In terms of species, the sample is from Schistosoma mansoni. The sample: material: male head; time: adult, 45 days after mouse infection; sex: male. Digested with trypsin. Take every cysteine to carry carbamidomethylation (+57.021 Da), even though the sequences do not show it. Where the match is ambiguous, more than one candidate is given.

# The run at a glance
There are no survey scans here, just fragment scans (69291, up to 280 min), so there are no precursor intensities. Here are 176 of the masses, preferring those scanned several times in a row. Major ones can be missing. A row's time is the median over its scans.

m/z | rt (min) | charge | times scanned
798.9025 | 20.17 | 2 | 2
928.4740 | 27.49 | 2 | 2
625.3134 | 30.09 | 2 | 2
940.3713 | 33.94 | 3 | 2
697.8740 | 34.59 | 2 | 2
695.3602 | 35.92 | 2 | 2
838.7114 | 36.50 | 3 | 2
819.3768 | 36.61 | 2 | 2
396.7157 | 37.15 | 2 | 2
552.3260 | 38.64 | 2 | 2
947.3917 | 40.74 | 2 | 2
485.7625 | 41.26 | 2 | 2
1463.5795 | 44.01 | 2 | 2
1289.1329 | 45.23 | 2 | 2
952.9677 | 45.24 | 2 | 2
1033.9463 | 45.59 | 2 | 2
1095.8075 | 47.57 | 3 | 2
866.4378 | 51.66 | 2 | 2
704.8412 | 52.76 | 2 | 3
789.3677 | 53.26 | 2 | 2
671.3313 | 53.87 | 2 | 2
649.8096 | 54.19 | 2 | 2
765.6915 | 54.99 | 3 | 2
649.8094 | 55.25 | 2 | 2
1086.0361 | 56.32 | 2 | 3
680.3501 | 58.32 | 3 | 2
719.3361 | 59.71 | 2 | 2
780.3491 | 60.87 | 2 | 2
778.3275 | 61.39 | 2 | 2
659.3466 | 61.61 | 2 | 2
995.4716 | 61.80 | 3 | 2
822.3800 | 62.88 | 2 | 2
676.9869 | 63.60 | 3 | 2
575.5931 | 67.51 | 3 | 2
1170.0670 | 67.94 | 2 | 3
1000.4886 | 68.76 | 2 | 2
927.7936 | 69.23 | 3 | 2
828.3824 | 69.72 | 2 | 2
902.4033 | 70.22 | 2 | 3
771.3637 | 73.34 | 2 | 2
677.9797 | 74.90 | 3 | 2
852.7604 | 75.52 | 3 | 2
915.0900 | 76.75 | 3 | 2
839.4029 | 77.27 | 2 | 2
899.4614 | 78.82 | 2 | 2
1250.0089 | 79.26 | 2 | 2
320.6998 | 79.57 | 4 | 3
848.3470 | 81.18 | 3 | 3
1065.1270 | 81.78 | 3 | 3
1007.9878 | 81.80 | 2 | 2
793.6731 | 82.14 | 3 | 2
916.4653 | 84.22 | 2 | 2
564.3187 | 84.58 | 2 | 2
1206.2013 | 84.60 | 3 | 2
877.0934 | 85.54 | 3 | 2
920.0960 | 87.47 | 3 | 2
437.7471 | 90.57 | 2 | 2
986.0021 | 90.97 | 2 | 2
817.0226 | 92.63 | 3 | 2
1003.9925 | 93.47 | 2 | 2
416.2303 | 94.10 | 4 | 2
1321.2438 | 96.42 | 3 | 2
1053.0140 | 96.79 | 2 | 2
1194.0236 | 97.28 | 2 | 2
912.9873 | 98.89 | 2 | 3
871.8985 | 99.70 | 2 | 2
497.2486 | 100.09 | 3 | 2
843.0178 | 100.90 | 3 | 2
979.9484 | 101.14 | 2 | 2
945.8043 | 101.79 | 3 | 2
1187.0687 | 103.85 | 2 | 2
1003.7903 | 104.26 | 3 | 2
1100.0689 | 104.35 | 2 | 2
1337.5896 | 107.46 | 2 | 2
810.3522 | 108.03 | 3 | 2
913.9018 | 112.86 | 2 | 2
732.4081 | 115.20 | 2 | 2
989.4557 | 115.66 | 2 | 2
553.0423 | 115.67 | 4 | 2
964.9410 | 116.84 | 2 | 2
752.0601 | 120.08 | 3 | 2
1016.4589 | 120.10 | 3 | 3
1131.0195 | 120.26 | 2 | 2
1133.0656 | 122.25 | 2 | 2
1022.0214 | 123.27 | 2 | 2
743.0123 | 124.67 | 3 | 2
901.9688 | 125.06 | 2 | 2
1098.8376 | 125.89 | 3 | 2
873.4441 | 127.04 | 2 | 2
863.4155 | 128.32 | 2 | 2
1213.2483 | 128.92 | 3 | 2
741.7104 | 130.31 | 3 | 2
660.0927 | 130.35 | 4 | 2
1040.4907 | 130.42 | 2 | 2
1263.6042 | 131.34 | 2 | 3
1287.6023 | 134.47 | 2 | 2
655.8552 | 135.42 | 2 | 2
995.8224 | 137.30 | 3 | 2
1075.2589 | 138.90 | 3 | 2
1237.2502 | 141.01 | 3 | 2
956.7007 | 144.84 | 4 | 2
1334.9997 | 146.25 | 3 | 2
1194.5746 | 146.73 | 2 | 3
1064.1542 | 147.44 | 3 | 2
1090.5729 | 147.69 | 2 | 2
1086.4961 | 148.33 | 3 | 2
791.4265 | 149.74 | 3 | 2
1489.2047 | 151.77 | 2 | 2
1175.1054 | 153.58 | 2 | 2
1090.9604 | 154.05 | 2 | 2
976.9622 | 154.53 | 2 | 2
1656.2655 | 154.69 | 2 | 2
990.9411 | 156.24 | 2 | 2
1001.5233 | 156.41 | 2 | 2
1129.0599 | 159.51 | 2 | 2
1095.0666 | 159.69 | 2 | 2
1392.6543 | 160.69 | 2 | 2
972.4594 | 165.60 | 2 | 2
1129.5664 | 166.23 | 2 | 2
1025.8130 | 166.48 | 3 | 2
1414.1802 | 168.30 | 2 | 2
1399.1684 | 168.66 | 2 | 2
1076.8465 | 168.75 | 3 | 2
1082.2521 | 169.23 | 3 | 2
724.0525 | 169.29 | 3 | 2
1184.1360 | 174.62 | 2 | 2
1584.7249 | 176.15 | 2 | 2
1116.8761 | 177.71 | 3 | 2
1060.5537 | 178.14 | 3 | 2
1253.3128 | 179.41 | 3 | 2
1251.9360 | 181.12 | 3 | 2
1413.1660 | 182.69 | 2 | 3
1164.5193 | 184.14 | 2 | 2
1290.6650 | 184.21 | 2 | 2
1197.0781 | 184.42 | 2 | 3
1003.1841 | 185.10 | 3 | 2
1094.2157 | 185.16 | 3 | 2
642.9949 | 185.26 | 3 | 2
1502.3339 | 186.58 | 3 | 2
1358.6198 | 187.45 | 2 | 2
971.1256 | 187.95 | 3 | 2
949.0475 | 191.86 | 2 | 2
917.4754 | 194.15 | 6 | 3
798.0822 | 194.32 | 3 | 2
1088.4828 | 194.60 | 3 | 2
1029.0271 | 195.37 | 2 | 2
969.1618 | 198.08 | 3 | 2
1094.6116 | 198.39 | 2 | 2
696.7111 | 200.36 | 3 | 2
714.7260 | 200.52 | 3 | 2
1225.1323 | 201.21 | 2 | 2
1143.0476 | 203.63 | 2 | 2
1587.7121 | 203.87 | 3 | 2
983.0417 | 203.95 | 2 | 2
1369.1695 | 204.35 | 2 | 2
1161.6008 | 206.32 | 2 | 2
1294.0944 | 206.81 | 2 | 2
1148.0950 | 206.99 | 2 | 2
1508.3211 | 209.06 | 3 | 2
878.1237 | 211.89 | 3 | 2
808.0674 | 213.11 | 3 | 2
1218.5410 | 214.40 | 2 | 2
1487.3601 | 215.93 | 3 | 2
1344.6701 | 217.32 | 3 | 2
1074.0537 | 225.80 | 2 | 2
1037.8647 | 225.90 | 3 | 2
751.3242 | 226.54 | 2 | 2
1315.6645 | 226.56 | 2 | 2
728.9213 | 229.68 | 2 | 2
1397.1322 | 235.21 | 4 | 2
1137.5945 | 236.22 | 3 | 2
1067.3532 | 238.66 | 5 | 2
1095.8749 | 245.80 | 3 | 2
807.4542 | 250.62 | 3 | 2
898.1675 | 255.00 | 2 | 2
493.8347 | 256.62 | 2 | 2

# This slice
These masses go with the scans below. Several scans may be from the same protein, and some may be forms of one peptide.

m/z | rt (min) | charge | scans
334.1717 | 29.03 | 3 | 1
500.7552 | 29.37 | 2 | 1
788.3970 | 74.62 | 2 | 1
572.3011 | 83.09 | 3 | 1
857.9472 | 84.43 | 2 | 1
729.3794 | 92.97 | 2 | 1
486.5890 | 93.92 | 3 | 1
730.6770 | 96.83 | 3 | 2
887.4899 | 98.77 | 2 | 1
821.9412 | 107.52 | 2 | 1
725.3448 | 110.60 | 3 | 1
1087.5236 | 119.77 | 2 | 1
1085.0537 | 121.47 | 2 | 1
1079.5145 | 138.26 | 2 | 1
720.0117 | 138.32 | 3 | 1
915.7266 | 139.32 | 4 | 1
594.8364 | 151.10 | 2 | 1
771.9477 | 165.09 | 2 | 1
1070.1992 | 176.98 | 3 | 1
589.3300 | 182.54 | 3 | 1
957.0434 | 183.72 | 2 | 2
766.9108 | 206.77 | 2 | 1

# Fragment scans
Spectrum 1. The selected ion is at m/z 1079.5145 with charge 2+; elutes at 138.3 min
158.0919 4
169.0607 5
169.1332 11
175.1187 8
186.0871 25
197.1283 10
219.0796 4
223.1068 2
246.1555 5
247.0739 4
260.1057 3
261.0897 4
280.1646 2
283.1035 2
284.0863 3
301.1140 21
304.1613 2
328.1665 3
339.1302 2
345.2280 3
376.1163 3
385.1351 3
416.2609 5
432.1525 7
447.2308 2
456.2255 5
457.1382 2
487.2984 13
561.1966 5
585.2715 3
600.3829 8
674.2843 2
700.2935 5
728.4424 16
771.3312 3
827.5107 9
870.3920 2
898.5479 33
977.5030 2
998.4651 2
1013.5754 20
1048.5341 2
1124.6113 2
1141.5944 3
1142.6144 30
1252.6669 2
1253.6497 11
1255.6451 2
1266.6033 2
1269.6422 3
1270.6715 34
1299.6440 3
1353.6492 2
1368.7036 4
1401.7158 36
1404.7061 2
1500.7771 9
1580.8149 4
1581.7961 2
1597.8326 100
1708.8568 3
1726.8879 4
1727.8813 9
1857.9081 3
Annotated peaks: y1 +R 175.1187 | y2 +A 246.1555 | y3 +V 345.2280 | y4 +A 416.2609 | y5 +A 487.2984 | y6 +I 600.3829 | y7 +Q 728.4424 | y8 +V 827.5107 | y9 +A 898.5479 | y10 +D 1013.5754 | y11 +E 1142.6144 | y12 +Q 1270.6715 | y13 +M 1401.7158 | y14 +V 1500.7771 | y15 +P 1597.8326 | y16 +E 1726.8879 | y17 +M 1857.9081 | b2 +NA 186.0871 | b3 +D 301.1140 | b4 +M 432.1525 | b5 +E 561.1966 | y11-H2O 1124.6113 | y12-H2O 1252.6669 | y12-NH3 1253.6497 | y15-NH3 1580.8149 | y16-H2O 1708.8568 | b2-NH3 169.0607 | b3-H2O 283.1035 | b3-NH3 284.0863 | a2 158.0919 | PV-CO internal 169.1332 | PV internal 197.1283 | DM-CO internal 219.0796 | DM internal 247.0739 | MQ internal 260.1057 | ME internal 261.0897 | PVM internal 328.1665 | DME internal 376.1163 | PVMQ internal 456.2255 | PVMQE internal 585.2715 | PVMQED internal 700.2935
Proposed peptide: NADMEPVMQEDAVQIAAVAR - confident, 99%

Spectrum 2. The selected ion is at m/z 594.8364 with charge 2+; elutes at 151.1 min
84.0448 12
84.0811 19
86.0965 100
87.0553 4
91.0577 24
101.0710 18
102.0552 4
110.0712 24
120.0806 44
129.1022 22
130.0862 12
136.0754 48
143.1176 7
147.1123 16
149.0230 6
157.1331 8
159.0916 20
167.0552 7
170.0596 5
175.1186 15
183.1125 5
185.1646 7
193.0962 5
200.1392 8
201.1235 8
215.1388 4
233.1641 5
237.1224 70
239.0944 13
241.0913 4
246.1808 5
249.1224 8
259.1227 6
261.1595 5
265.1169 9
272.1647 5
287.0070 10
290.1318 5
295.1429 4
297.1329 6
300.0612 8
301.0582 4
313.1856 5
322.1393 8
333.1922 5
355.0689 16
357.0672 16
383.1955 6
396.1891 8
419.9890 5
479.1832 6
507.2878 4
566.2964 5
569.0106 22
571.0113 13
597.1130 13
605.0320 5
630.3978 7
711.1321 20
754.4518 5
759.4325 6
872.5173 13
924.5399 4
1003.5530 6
Annotated peaks: y1 +K 147.1123 | y2 +V 246.1808 | y6 754.4518 | b2 +TY 265.1169 | b3 +G 322.1393 | y1-H2O 129.1022 | y1-NH3 130.0862 | a2 237.1224 | TFF internal 396.1891 | imm. K-NH3 84.0811 | imm. L/I 86.0965 | imm. F 120.0806 | imm. Y 136.0754
Proposed peptide: TYGITFFLVK - confident, 99%

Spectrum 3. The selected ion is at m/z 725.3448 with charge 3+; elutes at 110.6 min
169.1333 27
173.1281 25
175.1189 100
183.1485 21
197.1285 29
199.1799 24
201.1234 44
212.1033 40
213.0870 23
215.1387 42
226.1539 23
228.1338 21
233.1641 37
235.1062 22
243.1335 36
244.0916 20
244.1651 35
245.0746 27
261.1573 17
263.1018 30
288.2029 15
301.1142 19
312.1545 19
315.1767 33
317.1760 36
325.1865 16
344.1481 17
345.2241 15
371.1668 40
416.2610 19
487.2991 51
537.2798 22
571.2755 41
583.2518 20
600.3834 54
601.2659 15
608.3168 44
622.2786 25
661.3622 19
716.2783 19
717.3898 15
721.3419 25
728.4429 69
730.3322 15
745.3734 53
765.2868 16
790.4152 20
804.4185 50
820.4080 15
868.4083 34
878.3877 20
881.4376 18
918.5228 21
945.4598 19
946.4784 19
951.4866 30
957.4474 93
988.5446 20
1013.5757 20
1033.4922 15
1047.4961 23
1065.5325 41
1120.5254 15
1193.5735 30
Compared with scan 1, this peptide measures about 16.00 Da heavier. Recurring here: that scan's b3, y1, y3, y4, y5, y6, y7 and y10.
Annotated peaks: y1 +R 175.1189 | y3 +VA 345.2241 | y4 +A 416.2610 | y5 +A 487.2991 | y6 +I 600.3834 | y7 +Q 728.4429 | y10 +DAV 1013.5757 | b3 +NAD 301.1142
Proposed peptide: NADMEPVM[Oxidation]QEDAVQIAAVAR - possible, 60% / NADM[Oxidation]EPVMQEDAVQIAAVAR - unlikely, 30%
These differ only in where the modification sits.

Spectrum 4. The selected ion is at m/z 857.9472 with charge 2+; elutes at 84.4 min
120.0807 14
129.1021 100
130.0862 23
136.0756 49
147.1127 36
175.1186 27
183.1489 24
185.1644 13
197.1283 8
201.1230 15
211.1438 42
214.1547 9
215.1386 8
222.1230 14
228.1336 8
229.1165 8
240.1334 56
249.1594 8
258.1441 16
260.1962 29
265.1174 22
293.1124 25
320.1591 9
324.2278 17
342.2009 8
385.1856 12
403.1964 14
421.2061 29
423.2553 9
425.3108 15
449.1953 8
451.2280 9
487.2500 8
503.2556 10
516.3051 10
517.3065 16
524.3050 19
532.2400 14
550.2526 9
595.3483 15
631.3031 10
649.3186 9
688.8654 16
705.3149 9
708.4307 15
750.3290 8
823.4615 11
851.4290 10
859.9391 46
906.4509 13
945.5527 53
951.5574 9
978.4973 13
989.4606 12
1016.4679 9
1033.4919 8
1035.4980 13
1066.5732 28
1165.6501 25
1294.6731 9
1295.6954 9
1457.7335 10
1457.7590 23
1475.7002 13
Annotated peaks: y1 +K 147.1127 | y2 +I 260.1962 | y3 +Y 423.2553 | y4 +T 524.3050 | y5 +A 595.3483 | y6 +I 708.4307 | y7 +D 823.4615 | y8 +K 951.5574 | y9 +D 1066.5732 | y10 +V 1165.6501 | y11 +E 1294.6731 | y12 +Y 1457.7590 | b2 +EK 258.1441 | b3 +Y 421.2061 | b4 +E 550.2526 | b5 +V 649.3186 | y1-H2O 129.1021 | y1-NH3 130.0862 | b2-H2O 240.1334 | b3-H2O 403.1964 | b4-H2O 532.2400 | b5-H2O 631.3031 | b8-H2O 989.4606 | EV-CO internal 201.1230 | EV internal 229.1165 | TY internal 265.1174 | YE internal 293.1124 | imm. Y 136.0756
Proposed peptide: EKYEVDKDIATYIK - confident, 99%

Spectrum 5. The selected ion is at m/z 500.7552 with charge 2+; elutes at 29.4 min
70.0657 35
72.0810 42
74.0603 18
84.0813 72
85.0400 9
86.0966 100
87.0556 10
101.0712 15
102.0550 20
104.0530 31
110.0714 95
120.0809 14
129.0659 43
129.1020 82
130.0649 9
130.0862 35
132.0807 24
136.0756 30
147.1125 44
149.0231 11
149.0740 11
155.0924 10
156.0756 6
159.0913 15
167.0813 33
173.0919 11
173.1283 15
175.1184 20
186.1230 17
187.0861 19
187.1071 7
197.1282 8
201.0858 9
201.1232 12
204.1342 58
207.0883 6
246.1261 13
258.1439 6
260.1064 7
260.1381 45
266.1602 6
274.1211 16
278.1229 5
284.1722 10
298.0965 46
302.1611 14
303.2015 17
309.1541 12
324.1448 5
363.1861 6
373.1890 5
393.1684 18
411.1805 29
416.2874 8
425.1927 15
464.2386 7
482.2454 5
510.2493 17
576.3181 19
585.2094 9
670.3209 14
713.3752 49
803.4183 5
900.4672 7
Annotated peaks: y1 +K 147.1125 | y2 +G 204.1342 | y3 +V 303.2015 | y4 +I 416.2874 | y5 +C 576.3181 | y6 +H 713.3752 | b3 +TWH 425.1927 | y1-H2O 129.1020 | y1-NH3 130.0862 | y2-H2O 186.1230 | y2-NH3 187.1071 | a1 74.0603 | a2 260.1381 | CI-CO internal 246.1261 | CI internal 274.1211 | HC internal 298.0965 | WH internal 324.1448 | CIV internal 373.1890 | HCI internal 411.1805 | HCIV internal 510.2493 | imm. V 72.0810 | imm. K-NH3 84.0813 | imm. L/I 86.0966 | imm. H 110.0714 | imm. W 159.0913
Proposed peptide: TWHCIVGK - confident, 99%

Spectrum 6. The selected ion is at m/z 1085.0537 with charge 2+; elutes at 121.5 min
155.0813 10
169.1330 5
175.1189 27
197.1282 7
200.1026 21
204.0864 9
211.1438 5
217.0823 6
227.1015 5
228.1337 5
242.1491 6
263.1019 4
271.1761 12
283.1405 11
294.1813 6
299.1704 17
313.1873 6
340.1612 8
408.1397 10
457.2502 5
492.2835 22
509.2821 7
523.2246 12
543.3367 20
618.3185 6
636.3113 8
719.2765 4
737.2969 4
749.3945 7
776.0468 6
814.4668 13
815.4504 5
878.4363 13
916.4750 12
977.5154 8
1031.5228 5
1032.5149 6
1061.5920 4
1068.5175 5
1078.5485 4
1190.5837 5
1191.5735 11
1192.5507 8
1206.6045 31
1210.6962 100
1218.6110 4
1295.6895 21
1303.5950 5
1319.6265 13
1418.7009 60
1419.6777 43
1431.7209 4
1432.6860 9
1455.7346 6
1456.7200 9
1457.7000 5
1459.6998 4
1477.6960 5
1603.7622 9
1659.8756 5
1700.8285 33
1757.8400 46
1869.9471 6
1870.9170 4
Annotated peaks: y1 +R 175.1189 | y4 +TSC 523.2246 | y5 +L 636.3113 | y6 +L 749.3945 | y7 +E 878.4363 | y8 +V 977.5154 | y10 +TQ 1206.6045 | y12 +PD 1418.7009 | y14 +GQ 1603.7622 | y15 +P 1700.8285 | y16 +G 1757.8400 | y17 +I 1870.9170 | b3 +GAA 200.1026 | b4 +V 299.1704 | a4 271.1761 | AAV internal 242.1491 | PGQ internal 283.1405 | GPGQ internal 340.1612
Proposed peptide: GAAVIGPGQPDTQVELLTSCR - confident, 99%

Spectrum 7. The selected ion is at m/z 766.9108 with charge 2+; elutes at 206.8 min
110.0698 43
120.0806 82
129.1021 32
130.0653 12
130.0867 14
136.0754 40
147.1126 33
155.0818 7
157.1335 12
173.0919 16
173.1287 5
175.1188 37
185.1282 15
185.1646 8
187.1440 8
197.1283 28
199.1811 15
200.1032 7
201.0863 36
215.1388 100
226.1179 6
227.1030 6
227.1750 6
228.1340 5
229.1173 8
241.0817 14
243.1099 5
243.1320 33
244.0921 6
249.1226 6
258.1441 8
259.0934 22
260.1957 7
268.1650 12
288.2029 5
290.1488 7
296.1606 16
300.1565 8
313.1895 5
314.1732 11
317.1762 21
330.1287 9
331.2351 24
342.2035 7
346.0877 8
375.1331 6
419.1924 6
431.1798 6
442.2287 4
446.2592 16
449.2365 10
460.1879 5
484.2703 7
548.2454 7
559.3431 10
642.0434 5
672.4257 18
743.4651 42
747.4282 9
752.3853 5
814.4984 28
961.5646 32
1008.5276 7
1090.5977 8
Annotated peaks: y1 +K 147.1126 | y2 +L 260.1957 | y3 +A 331.2351 | y4 +D 446.2592 | y5 +L 559.3431 | y6 +L 672.4257 | y7 +A 743.4651 | y8 +A 814.4984 | y9 +F 961.5646 | y10 +E 1090.5977 | b2 +EL 243.1320 | b3 +A 314.1732 | y1-H2O 129.1021 | y1-NH3 130.0867 | b3-H2O 296.1606 | a2 215.1388 | LA-CO internal 157.1335 | AE-CO internal 173.0919 | LA internal 185.1282 | LL-CO internal 199.1811 | AE internal 201.0863 | LL internal 227.1750 | LD internal 229.1173 | EE-H2O internal 241.0817 | EE internal 259.0934 | FAA internal 290.1488 | LDA internal 300.1565 | AEE internal 330.1287 | LLD internal 342.2035 | EFAA internal 419.1924 | imm. F 120.0806
Proposed peptide: ELAEEFAALLDALK - confident, 99%

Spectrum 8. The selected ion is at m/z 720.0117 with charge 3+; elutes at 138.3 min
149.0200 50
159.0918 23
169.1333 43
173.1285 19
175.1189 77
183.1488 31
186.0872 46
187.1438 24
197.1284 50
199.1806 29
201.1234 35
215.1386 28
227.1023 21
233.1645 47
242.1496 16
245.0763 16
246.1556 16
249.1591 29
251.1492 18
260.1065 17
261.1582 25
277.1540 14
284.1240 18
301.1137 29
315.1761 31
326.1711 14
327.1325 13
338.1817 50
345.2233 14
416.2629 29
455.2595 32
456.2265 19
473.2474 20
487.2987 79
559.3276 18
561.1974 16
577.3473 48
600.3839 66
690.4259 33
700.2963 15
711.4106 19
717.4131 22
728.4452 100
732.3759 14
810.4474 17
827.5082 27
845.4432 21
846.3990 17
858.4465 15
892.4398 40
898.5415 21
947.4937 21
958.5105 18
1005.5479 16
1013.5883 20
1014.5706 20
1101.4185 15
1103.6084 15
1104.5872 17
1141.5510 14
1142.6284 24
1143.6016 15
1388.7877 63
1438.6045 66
The same neutral mass as scan 1, in a different charge state and at about the same time. Recurring here: scan 1's y3, y4, y5, y6, y7, y8, y9 and y11.
Annotated peaks: y1 +R 175.1189 | y2 +A 246.1556 | y3 +V 345.2233 | y4 +A 416.2629 | y5 +A 487.2987 | y6 +I 600.3839 | y7 +Q 728.4452 | y8 +V 827.5082 | y9 +A 898.5415 | y11 +ED 1142.6284 | b2 +NA 186.0872 | b3 +D 301.1137 | b5 +ME 561.1974 | y7-NH3 711.4106 | AAV internal 242.1496 | EPV internal 326.1711 | PVMQ internal 456.2265 | PVMQED internal 700.2963
Proposed peptide: NADMEPVMQEDAVQIAAVAR - confident, 99%

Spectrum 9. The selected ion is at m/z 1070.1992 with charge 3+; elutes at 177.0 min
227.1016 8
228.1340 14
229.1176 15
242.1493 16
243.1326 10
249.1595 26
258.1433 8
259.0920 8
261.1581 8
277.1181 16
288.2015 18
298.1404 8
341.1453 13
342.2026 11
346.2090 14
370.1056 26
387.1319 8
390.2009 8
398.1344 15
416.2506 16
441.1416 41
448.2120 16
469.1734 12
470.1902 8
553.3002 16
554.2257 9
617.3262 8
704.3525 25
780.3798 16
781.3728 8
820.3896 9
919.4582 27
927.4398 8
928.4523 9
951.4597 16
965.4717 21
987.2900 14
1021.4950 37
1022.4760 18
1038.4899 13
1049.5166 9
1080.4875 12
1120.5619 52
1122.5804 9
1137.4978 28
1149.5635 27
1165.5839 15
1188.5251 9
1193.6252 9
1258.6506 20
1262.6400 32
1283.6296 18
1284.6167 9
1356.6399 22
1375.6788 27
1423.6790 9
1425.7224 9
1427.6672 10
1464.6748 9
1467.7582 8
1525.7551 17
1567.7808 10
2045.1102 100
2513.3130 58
Annotated peaks: y7 780.3798 | y8 +F 927.4398 | b10 1021.4950 | b11 +V 1120.5619 | b12 +Y 1283.6296 | b14 +LA 1467.7582 | y2-H2O 258.1433 | y9-NH3 1038.4899
Proposed peptide: GTHPVSLEEAVYLAGIQCQVQFGNYVAEK at M+1 - possible, 45% / GTHPVSLEEAVYLAGIQCQVQFGN[Deamidated]YVAEK - unlikely, 15%
Either deamidation, or the instrument picked a heavier isotope.

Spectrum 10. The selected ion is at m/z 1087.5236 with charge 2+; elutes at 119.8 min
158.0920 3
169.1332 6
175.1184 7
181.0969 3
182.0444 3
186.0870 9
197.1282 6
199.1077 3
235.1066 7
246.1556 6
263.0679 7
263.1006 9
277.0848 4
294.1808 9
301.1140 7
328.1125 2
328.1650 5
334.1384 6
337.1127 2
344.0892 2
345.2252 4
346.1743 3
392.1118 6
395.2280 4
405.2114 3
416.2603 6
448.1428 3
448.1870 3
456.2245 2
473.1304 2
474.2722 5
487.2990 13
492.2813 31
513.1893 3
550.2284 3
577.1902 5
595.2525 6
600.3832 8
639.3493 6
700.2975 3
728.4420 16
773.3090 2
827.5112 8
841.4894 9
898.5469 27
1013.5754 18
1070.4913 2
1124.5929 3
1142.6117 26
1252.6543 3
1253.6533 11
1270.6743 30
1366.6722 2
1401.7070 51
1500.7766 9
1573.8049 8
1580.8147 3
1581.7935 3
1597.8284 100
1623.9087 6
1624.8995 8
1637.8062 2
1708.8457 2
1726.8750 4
Against scan 1, the neutral mass is about 16.02 Da heavier. Shared peaks include scan 1's y9, y10, y11, y12, y13, y14, y15 and y16.
Annotated peaks: y1 +R 175.1184 | y2 +A 246.1556 | y3 +V 345.2252 | y4 +A 416.2603 | y5 +A 487.2990 | y6 +I 600.3832 | y7 +Q 728.4420 | y8 +V 827.5112 | y9 +A 898.5469 | y10 +D 1013.5754 | y11 +E 1142.6117 | y12 +Q 1270.6743 | y13 +M 1401.7070 | y14 +V 1500.7766 | y15 +P 1597.8284 | y16 +E 1726.8750 | b2 +NA 186.0870 | b3 +D 301.1140 | b4 +M[Oxidation] 448.1428 | b5 +E 577.1902 | b7 +PV 773.3090 | y11-H2O 1124.5929 | y12-H2O 1252.6543 | y12-NH3 1253.6533 | y15-NH3 1580.8147 | y16-H2O 1708.8457 | b5-CH4SO 513.1893 | a2 158.0920 | PV-CO internal 169.1332 | PV internal 197.1282 | DM[Oxidation] internal 263.0679 | M[Oxidation]E internal 277.0848 | DM[Oxidation]E internal 392.1118 | PVMQ internal 456.2245 | PVMQED internal 700.2975
Proposed peptide: NADM[Oxidation]EPVMQEDAVQIAAVAR - probable, 90%

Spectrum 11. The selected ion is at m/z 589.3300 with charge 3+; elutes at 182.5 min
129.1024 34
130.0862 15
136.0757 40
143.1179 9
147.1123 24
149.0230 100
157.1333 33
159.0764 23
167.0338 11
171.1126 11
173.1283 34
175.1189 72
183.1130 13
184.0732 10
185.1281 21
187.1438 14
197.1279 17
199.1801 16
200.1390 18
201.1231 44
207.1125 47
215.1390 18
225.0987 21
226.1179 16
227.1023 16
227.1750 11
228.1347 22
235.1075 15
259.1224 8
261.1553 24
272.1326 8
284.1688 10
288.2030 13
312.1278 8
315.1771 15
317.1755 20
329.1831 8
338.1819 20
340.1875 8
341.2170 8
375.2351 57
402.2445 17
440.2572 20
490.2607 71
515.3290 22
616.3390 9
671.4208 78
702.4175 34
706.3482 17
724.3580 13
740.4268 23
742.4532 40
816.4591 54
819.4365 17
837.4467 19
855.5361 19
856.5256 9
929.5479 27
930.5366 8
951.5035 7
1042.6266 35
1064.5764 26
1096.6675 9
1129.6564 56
Annotated peaks: y1 +R 175.1189 | y2 +L 288.2030 | y3 +S 375.2351 | y4 +D 490.2607 | y6 +LV 702.4175 | y7 +N 816.4591 | y8 +I 929.5479 | y9 +L 1042.6266 | y10 +S 1129.6564 | b2 +IA 185.1281 | b7 724.3580 | b8 +L 837.4467 | b10 +IN 1064.5764 | b7-H2O 706.3482 | b8-H2O 819.4365 | a2 157.1333 | SHS internal 312.1278 | ISH internal 338.1819 | LIN internal 341.2170
Proposed peptide: IADISHSLINLVDSLR - confident, 99%

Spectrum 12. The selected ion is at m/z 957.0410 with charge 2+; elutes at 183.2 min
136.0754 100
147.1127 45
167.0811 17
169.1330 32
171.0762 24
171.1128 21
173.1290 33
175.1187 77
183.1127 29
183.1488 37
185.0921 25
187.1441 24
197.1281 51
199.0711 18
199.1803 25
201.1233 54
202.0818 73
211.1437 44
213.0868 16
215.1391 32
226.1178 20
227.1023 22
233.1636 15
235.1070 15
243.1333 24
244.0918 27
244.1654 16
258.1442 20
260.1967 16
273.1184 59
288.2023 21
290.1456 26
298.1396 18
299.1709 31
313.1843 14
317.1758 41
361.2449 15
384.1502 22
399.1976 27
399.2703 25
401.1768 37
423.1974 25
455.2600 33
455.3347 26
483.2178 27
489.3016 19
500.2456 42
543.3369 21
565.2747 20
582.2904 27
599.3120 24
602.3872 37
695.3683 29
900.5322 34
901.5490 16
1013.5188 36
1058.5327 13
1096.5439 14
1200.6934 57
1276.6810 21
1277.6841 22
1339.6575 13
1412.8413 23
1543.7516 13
Annotated peaks: y1 +K 147.1127 | y2 +L 260.1967 | y3 +T 361.2449 | y4 +Q 489.3016 | y5 +L 602.3872 | y11 1200.6934 | y13 +VI 1412.8413 | b2 +SN 202.0818 | b3 +A 273.1184 | b4 +Q 401.1768 | b5 +V 500.2456 | b6 +V 599.3120 | b4-NH3 384.1502 | b5-NH3 483.2178 | b6-NH3 582.2904 | b7-NH3 695.3683 | AQV internal 299.1709 | NVGQ internal 399.1976
Proposed peptide: SNAQVVISNVGQLLQTLK at M+1 - confident, 99%

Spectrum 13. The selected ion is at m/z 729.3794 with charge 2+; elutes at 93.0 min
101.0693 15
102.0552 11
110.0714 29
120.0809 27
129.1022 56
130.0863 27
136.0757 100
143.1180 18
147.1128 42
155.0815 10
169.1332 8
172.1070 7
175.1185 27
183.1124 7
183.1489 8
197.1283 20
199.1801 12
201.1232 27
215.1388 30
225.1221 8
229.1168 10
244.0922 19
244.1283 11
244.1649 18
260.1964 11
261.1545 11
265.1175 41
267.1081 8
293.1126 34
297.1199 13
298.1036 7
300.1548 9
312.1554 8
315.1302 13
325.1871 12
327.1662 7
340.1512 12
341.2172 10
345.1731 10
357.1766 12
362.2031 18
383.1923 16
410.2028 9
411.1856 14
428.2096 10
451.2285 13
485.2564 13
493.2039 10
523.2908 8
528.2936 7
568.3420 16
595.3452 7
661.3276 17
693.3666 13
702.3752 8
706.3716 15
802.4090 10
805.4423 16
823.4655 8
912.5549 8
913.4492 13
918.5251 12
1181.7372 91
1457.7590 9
Relative to scan 4, this peptide measures about 257.14 Da lighter. Recurring here: that scan's y1, y2 and y5. Shifted by that mass: that scan's b4 to 293.1126 (b2 here).
Annotated peaks: y1 +K 147.1128 | y2 +I 260.1964 | y5 +ATY 595.3452 | b2 +YE 293.1126 | y1-H2O 129.1022 | y1-NH3 130.0863 | y7-H2O 805.4423 | a2 265.1175 | precursor 1457.7590 | DIA internal 300.1548 | imm. E 102.0552 | imm. Y 136.0757
Proposed peptide: YEVDKDIATYIK - probable, 90%
Looks chimeric with: QADLLIVSGTVTNK, charge 2, m/z 729.91; its peaks: y2 261.1545 | b3 315.1302 | y3 362.2031 | y7 706.3716 | y9 918.5251

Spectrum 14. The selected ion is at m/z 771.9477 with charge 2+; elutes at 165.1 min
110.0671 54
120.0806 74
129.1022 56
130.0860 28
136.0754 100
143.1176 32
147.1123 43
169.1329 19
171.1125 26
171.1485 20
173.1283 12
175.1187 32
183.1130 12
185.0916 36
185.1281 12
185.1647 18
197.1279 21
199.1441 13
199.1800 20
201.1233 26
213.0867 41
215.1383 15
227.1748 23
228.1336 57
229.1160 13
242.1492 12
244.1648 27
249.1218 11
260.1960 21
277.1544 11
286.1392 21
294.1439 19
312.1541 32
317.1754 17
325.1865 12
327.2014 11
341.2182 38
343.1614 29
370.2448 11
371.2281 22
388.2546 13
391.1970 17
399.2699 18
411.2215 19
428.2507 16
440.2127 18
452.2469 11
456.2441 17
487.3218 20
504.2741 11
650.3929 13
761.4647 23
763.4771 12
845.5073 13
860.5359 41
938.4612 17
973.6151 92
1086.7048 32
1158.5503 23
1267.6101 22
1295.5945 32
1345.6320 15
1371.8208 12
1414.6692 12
Annotated peaks: y1 +K 147.1123 | y2 +L 260.1960 | y3 +Q 388.2546 | y4 +V 487.3218 | b2 +DP 213.0867 | b3 +V 312.1541 | b4 +Q 440.2127 | y1-H2O 129.1022 | y1-NH3 130.0860 | y3-H2O 370.2448 | y3-NH3 371.2281 | b3-H2O 294.1439 | a2 185.0916 | PVQ internal 325.1865 | VQL internal 341.2182 | YVQ internal 391.1970 | imm. Y 136.0754
Proposed peptide: DPVQLNLLYVQLK - confident, 99%

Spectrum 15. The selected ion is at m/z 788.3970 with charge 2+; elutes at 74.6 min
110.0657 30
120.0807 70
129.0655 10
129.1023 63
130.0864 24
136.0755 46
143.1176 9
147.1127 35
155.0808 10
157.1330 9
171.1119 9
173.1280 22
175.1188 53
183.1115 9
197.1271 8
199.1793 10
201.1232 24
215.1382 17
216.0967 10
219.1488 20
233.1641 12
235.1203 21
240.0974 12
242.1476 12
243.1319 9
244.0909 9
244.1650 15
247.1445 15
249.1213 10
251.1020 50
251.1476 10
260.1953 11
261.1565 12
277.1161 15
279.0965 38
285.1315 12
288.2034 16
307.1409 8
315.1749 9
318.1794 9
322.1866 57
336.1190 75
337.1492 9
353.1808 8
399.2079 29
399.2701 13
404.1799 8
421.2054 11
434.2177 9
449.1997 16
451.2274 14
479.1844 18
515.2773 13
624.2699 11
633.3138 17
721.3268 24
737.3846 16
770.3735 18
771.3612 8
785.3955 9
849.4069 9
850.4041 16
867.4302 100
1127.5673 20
Annotated peaks: y1 +K 147.1127 | y5 633.3138 | y6 +H 770.3735 | y7 +P 867.4302 | y7++ 434.2177 | y9 +FL 1127.5673 | b2 +DY 279.0965 | b3 +G 336.1190 | b4 +L 449.1997 | y1-H2O 129.1023 | y1-NH3 130.0864 | y7-H2O 849.4069 | y7-NH3 850.4041 | a2 251.1020 | a4 421.2054 | GL-CO internal 143.1176 | GL internal 171.1119 | LF-CO internal 233.1641 | PH internal 235.1203 | LF internal 261.1565 | GLF internal 318.1794 | PHED internal 479.1844 | PHEDNK internal 721.3268 | imm. F 120.0807 | imm. Y 136.0755
Proposed peptide: DYGLFLPHEDNKK - confident, 99%

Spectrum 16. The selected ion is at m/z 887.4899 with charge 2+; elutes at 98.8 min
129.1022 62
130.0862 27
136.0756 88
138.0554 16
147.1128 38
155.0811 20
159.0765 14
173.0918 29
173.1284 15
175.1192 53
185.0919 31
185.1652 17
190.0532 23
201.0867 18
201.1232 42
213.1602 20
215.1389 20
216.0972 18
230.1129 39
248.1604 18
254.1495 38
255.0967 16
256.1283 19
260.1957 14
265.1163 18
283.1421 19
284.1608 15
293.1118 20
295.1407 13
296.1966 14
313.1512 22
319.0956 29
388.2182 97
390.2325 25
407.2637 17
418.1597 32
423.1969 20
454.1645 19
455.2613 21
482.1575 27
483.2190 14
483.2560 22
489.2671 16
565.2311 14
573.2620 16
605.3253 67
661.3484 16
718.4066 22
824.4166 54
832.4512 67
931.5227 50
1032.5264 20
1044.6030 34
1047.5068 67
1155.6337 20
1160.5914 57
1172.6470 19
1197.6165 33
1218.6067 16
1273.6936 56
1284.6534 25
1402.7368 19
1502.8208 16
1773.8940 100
Annotated peaks: y1 +K 147.1128 | y2 +T 248.1604 | y4 +AA 390.2325 | y6 +SQ 605.3253 | y7 +I 718.4066 | y8 +N 832.4512 | y9 +V 931.5227 | y10 +L 1044.6030 | y11 +Q 1172.6470 | y12 +T 1273.6936 | y15 +TGA 1502.8208 | b2 +AT 173.0918 | y1-H2O 129.1022 | y1-NH3 130.0862 | y11-NH3 1155.6337 | b2-H2O 155.0811 | b3-H2O 254.1495 | b6-H2O 483.2560 | TGA internal 230.1129 | QLVN internal 455.2613
Proposed peptide: ATVTGATQLVNISQAATK - confident, 99%

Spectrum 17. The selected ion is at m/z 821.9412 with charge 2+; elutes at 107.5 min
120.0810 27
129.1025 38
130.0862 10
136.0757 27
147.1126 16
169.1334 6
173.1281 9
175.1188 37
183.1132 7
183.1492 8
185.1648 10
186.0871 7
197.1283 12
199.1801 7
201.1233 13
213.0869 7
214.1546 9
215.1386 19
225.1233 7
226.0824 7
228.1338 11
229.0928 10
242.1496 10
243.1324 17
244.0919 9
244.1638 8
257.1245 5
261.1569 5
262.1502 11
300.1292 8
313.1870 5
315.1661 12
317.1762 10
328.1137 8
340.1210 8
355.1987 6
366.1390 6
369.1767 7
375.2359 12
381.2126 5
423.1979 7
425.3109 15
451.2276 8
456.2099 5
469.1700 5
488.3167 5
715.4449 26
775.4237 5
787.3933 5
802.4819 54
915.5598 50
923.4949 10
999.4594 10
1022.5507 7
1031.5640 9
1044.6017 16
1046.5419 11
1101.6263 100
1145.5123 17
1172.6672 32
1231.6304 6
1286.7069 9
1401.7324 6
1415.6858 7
Annotated peaks: y1 +R 175.1188 | y2 +S 262.1502 | y3 +L 375.2359 | y4 +I 488.3167 | y7 +GGL 715.4449 | y8 +S 802.4819 | y9 +L 915.5598 | y10 +E 1044.6017 | y11 +G 1101.6263 | y12 +A 1172.6672 | y13 +N 1286.7069 | b2 +LE 243.1324 | b2-H2O 225.1233 | a2 215.1386 | LS-CO internal 173.1281 | LS-H2O internal 183.1132 | NA internal 186.0871 | LS internal 201.1233 | EN-H2O internal 226.0824 | GGL internal 228.1338 | NN internal 229.0928 | EN internal 244.0919 | NNA internal 300.1292 | LSGG internal 315.1661
Proposed peptide: LENNAGELSGGLILSR - confident, 99%

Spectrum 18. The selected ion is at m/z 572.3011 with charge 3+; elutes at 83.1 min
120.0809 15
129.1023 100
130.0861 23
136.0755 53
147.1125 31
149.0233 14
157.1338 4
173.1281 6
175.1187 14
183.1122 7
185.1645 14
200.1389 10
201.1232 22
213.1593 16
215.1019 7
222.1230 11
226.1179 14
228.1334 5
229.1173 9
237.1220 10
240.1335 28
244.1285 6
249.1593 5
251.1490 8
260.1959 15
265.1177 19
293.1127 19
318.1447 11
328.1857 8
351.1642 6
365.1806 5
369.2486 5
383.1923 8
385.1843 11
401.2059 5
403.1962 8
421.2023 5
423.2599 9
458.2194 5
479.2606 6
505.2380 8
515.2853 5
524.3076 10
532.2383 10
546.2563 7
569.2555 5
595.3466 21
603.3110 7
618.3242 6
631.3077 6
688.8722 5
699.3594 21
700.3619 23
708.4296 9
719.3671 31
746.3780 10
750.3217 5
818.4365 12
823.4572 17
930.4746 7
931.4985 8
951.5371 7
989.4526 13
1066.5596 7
Same neutral mass as scan 4, at another charge. The peaks in common include that scan's y2, y3, y4, y5, y6, y7, y8 and y9.
Annotated peaks: y1 +K 147.1125 | y2 +I 260.1959 | y3 +Y 423.2599 | y4 +T 524.3076 | y5 +A 595.3466 | y6 +I 708.4296 | y7 +D 823.4572 | y8 +K 951.5371 | y9 +D 1066.5596 | b3 +EKY 421.2023 | y1-H2O 129.1023 | y1-NH3 130.0861 | b2-H2O 240.1335 | b3-H2O 403.1962 | b4-H2O 532.2383 | b5-H2O 631.3077 | b8-H2O 989.4526 | DIAT internal 401.2059 | imm. Y 136.0755
Proposed peptide: EKYEVDKDIATYIK - confident, 99%

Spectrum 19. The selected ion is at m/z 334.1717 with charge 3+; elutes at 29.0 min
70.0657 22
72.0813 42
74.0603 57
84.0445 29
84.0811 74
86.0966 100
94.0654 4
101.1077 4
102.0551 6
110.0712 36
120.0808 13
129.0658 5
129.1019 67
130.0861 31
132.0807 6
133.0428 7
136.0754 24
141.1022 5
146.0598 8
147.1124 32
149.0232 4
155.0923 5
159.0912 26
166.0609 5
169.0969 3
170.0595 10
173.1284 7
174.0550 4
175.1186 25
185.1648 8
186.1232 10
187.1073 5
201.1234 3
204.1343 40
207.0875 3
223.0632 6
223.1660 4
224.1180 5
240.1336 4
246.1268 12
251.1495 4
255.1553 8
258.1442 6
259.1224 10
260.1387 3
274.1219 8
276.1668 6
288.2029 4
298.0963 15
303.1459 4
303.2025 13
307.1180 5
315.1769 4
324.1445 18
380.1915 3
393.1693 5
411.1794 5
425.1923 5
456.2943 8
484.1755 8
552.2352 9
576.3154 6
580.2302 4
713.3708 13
The same neutral mass as scan 5, at another charge and at about the same time. Recurring here: scan 5's b3, y1, y2, y3, y5 and y6.
Annotated peaks: y1 +K 147.1124 | y1++ 74.0603 | y2 +G 204.1343 | y3 +V 303.2025 | y5 +CI 576.3154 | y6 +H 713.3708 | b3 +TWH 425.1923 | y1-H2O 129.1019 | y1-NH3 130.0861 | y2-H2O 186.1232 | y2-NH3 187.1073 | a2 260.1387 | CI-CO internal 246.1268 | CI internal 274.1219 | HC internal 298.0963 | WH internal 324.1445 | HCI internal 411.1794 | WHC internal 484.1755 | imm. V 72.0813 | imm. K-NH3 84.0811 | imm. L/I 86.0966 | imm. K 101.1077 | imm. H 110.0712 | imm. C(cam) 133.0428 | imm. W 159.0912
Proposed peptide: TWHCIVGK - confident, 99%

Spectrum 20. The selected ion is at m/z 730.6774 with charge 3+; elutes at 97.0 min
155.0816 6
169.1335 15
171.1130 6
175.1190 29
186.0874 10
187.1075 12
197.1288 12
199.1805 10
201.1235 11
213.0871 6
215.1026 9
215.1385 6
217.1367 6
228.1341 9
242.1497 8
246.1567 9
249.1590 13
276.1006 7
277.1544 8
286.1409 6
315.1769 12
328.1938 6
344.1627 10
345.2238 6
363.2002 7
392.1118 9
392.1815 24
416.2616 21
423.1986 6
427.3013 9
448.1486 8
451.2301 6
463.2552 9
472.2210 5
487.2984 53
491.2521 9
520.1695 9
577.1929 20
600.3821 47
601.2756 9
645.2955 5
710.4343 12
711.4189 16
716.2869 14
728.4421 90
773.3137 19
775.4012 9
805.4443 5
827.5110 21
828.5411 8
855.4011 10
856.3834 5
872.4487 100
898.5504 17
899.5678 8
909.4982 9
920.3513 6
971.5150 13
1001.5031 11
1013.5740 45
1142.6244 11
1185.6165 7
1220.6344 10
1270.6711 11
Compared with scan 10, this peptide measures about 15.98 Da heavier. The peaks in common include that scan's y5, y6, y7, y8, y9, y10, y11 and y12.
Annotated peaks: y1 +R 175.1190 | y2 +A 246.1567 | y3 +V 345.2238 | y4 +A 416.2616 | y5 +A 487.2984 | y6 +I 600.3821 | y7 +Q 728.4421 | y8 +V 827.5110 | y9 +A 898.5504 | y10 +D 1013.5740 | y11 +E 1142.6244 | y12 +Q 1270.6711 | b2 +NA 186.0874 | b4 +DM[Oxidation] 448.1486 | b5 +E 577.1929 | b7 +PV 773.3137 | b8 +M[Oxidation] 920.3513 | y7-NH3 711.4189 | PV-CO internal 169.1335 | AV internal 171.1130 | PV internal 197.1288 | VQ internal 228.1341 | QI internal 242.1497 | M[Oxidation]Q internal 276.1006 | DAV internal 286.1409 | PVM[Oxidation] internal 344.1627 | DM[Oxidation]E internal 392.1118 | PVM[Oxidation]Q internal 472.2210 | M[Oxidation]QED internal 520.1695
Proposed peptide: NADM[Oxidation]EPVM[Oxidation]QEDAVQIAAVAR - confident, 99%

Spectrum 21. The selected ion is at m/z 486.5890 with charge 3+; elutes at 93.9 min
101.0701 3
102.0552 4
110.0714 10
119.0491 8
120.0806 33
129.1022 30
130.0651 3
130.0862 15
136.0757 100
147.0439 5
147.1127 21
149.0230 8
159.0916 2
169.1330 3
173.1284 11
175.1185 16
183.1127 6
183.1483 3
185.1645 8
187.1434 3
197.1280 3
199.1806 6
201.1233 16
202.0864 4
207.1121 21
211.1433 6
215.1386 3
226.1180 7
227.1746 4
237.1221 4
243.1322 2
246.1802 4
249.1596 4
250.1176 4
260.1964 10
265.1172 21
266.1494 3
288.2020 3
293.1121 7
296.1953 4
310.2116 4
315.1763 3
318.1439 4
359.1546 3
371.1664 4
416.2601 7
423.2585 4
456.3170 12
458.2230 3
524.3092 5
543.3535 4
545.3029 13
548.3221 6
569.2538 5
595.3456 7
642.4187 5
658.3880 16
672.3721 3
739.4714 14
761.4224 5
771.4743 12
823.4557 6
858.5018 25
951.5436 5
Same neutral mass as scan 13, at another charge. The peaks in common include that scan's b2, y1, y2 and y5.
Annotated peaks: y1 +K 147.1127 | y2 +I 260.1964 | y3 +Y 423.2585 | y4 +T 524.3092 | y5 +A 595.3456 | y7 +DI 823.4557 | y8 +K 951.5436 | b2 +YE 293.1121 | y1-H2O 129.1022 | y1-NH3 130.0862 | a2 265.1172 | DKD internal 359.1546 | VDKD internal 458.2230 | imm. E 102.0552 | imm. Y 136.0757
Proposed peptide: YEVDKDIATYIK - confident, 99%

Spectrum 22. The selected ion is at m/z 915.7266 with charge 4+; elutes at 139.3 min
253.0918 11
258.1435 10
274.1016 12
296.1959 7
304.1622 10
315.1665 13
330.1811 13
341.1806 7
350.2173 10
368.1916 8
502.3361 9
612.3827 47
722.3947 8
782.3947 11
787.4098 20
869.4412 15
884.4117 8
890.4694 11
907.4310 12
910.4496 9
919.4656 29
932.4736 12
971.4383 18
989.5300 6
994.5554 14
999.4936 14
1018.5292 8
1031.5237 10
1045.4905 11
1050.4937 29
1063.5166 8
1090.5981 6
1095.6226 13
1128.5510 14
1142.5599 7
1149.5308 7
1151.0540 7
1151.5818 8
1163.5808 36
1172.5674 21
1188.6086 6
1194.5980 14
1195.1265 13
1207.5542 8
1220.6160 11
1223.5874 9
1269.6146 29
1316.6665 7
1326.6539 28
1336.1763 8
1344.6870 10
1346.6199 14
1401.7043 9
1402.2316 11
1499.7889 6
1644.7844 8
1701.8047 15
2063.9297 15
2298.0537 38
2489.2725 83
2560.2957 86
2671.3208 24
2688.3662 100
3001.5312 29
Annotated peaks: y4 502.3361 | y10 1095.6226 | y23++ 1194.5980 | y24 +T 2489.2725 | y25 +A 2560.2957 | y26 +Q 2688.3662 | y26++ 1344.6870 | y29 +SLI 3001.5312 | b4 315.1665 | y26-NH3 2671.3208 | y26-NH3++ 1336.1763 | b5-H2O 368.1916 | b25-H2O++ 1223.5874 | VGT internal 258.1435
Proposed peptide: GVGTACISLIQATSASRPDIYGSGTTTGGQHLLLTR - possible, 60%

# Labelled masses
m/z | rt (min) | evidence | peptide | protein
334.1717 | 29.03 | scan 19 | TWHCIVGK | Dynein light chain (A0A3Q0KUT2)
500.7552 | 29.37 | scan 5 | TWHCIVGK | Dynein light chain (A0A3Q0KUT2)
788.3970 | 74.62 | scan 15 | DYGLFLPHEDNKK | Putative talin (G4V654)
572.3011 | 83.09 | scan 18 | EKYEVDKDIATYIK | Dynein light chain (A0A3Q0KUT2)
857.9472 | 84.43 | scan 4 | EKYEVDKDIATYIK | Dynein light chain (A0A3Q0KUT2)
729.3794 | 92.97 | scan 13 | YEVDKDIATYIK | Dynein light chain (A0A3Q0KUT2)
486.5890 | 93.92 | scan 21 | YEVDKDIATYIK | Dynein light chain (A0A3Q0KUT2)
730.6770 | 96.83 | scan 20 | NADM[Oxidation]EPVM[Oxidation]QEDAVQIAAVAR | Dynein light chain (A0A3Q0KUT2)
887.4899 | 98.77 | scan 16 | ATVTGATQLVNISQAATK | Putative talin (G4V654)
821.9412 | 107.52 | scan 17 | LENNAGELSGGLILSR | Putative talin (G4V654)
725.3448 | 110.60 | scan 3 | NADMEPVM[Oxidation]QEDAVQIAAVAR (site uncertain) | Dynein light chain (A0A3Q0KUT2)
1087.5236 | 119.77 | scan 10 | NADM[Oxidation]EPVMQEDAVQIAAVAR | Dynein light chain (A0A3Q0KUT2)
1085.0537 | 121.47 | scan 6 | GAAVIGPGQPDTQVELLTSCR | Putative talin (G4V654)
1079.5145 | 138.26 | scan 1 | NADMEPVMQEDAVQIAAVAR | Dynein light chain (A0A3Q0KUT2)
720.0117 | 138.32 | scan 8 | NADMEPVMQEDAVQIAAVAR | Dynein light chain (A0A3Q0KUT2)
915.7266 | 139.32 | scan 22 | GVGTACISLIQATSASRPDIYGSGTTTGGQHLLLTR (uncertain) | Putative talin (G4V654), if the peptide is right
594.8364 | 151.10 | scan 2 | TYGITFFLVK | Putative talin (G4V654)
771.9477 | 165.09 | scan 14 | DPVQLNLLYVQLK | Putative talin (G4V654)
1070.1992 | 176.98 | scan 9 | GTHPVSLEEAVYLAGIQCQVQFGNYVAEK at M+1 (only a guess) | Putative talin (G4V654), if the peptide is right
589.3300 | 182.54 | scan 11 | IADISHSLINLVDSLR | Putative talin (G4V654)
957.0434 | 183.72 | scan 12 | SNAQVVISNVGQLLQTLK at M+1 | Putative talin (G4V654)
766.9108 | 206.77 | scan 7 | ELAEEFAALLDALK | Putative talin (G4V654)

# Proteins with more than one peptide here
- Scans 1, 3, 4, 5, 8, 10, 13, 18, 19, 20 and 21: 4 peptides of Dynein light chain (A0A3Q0KUT2). These scans cover residues 10-43 and 53-60 of its 89 residues.
- Scans 2, 6, 7, 11, 12, 14, 15, 16 and 17: 9 peptides of Putative talin (G4V654). These scans cover residues 62-74, 230-242, 330-339, 1076-1093, 2352-2372, 2403-2420, 2557-2570, 2591-2606 and 2791-2806 of its 2917 residues. Scans 9 and 22 may belong here too.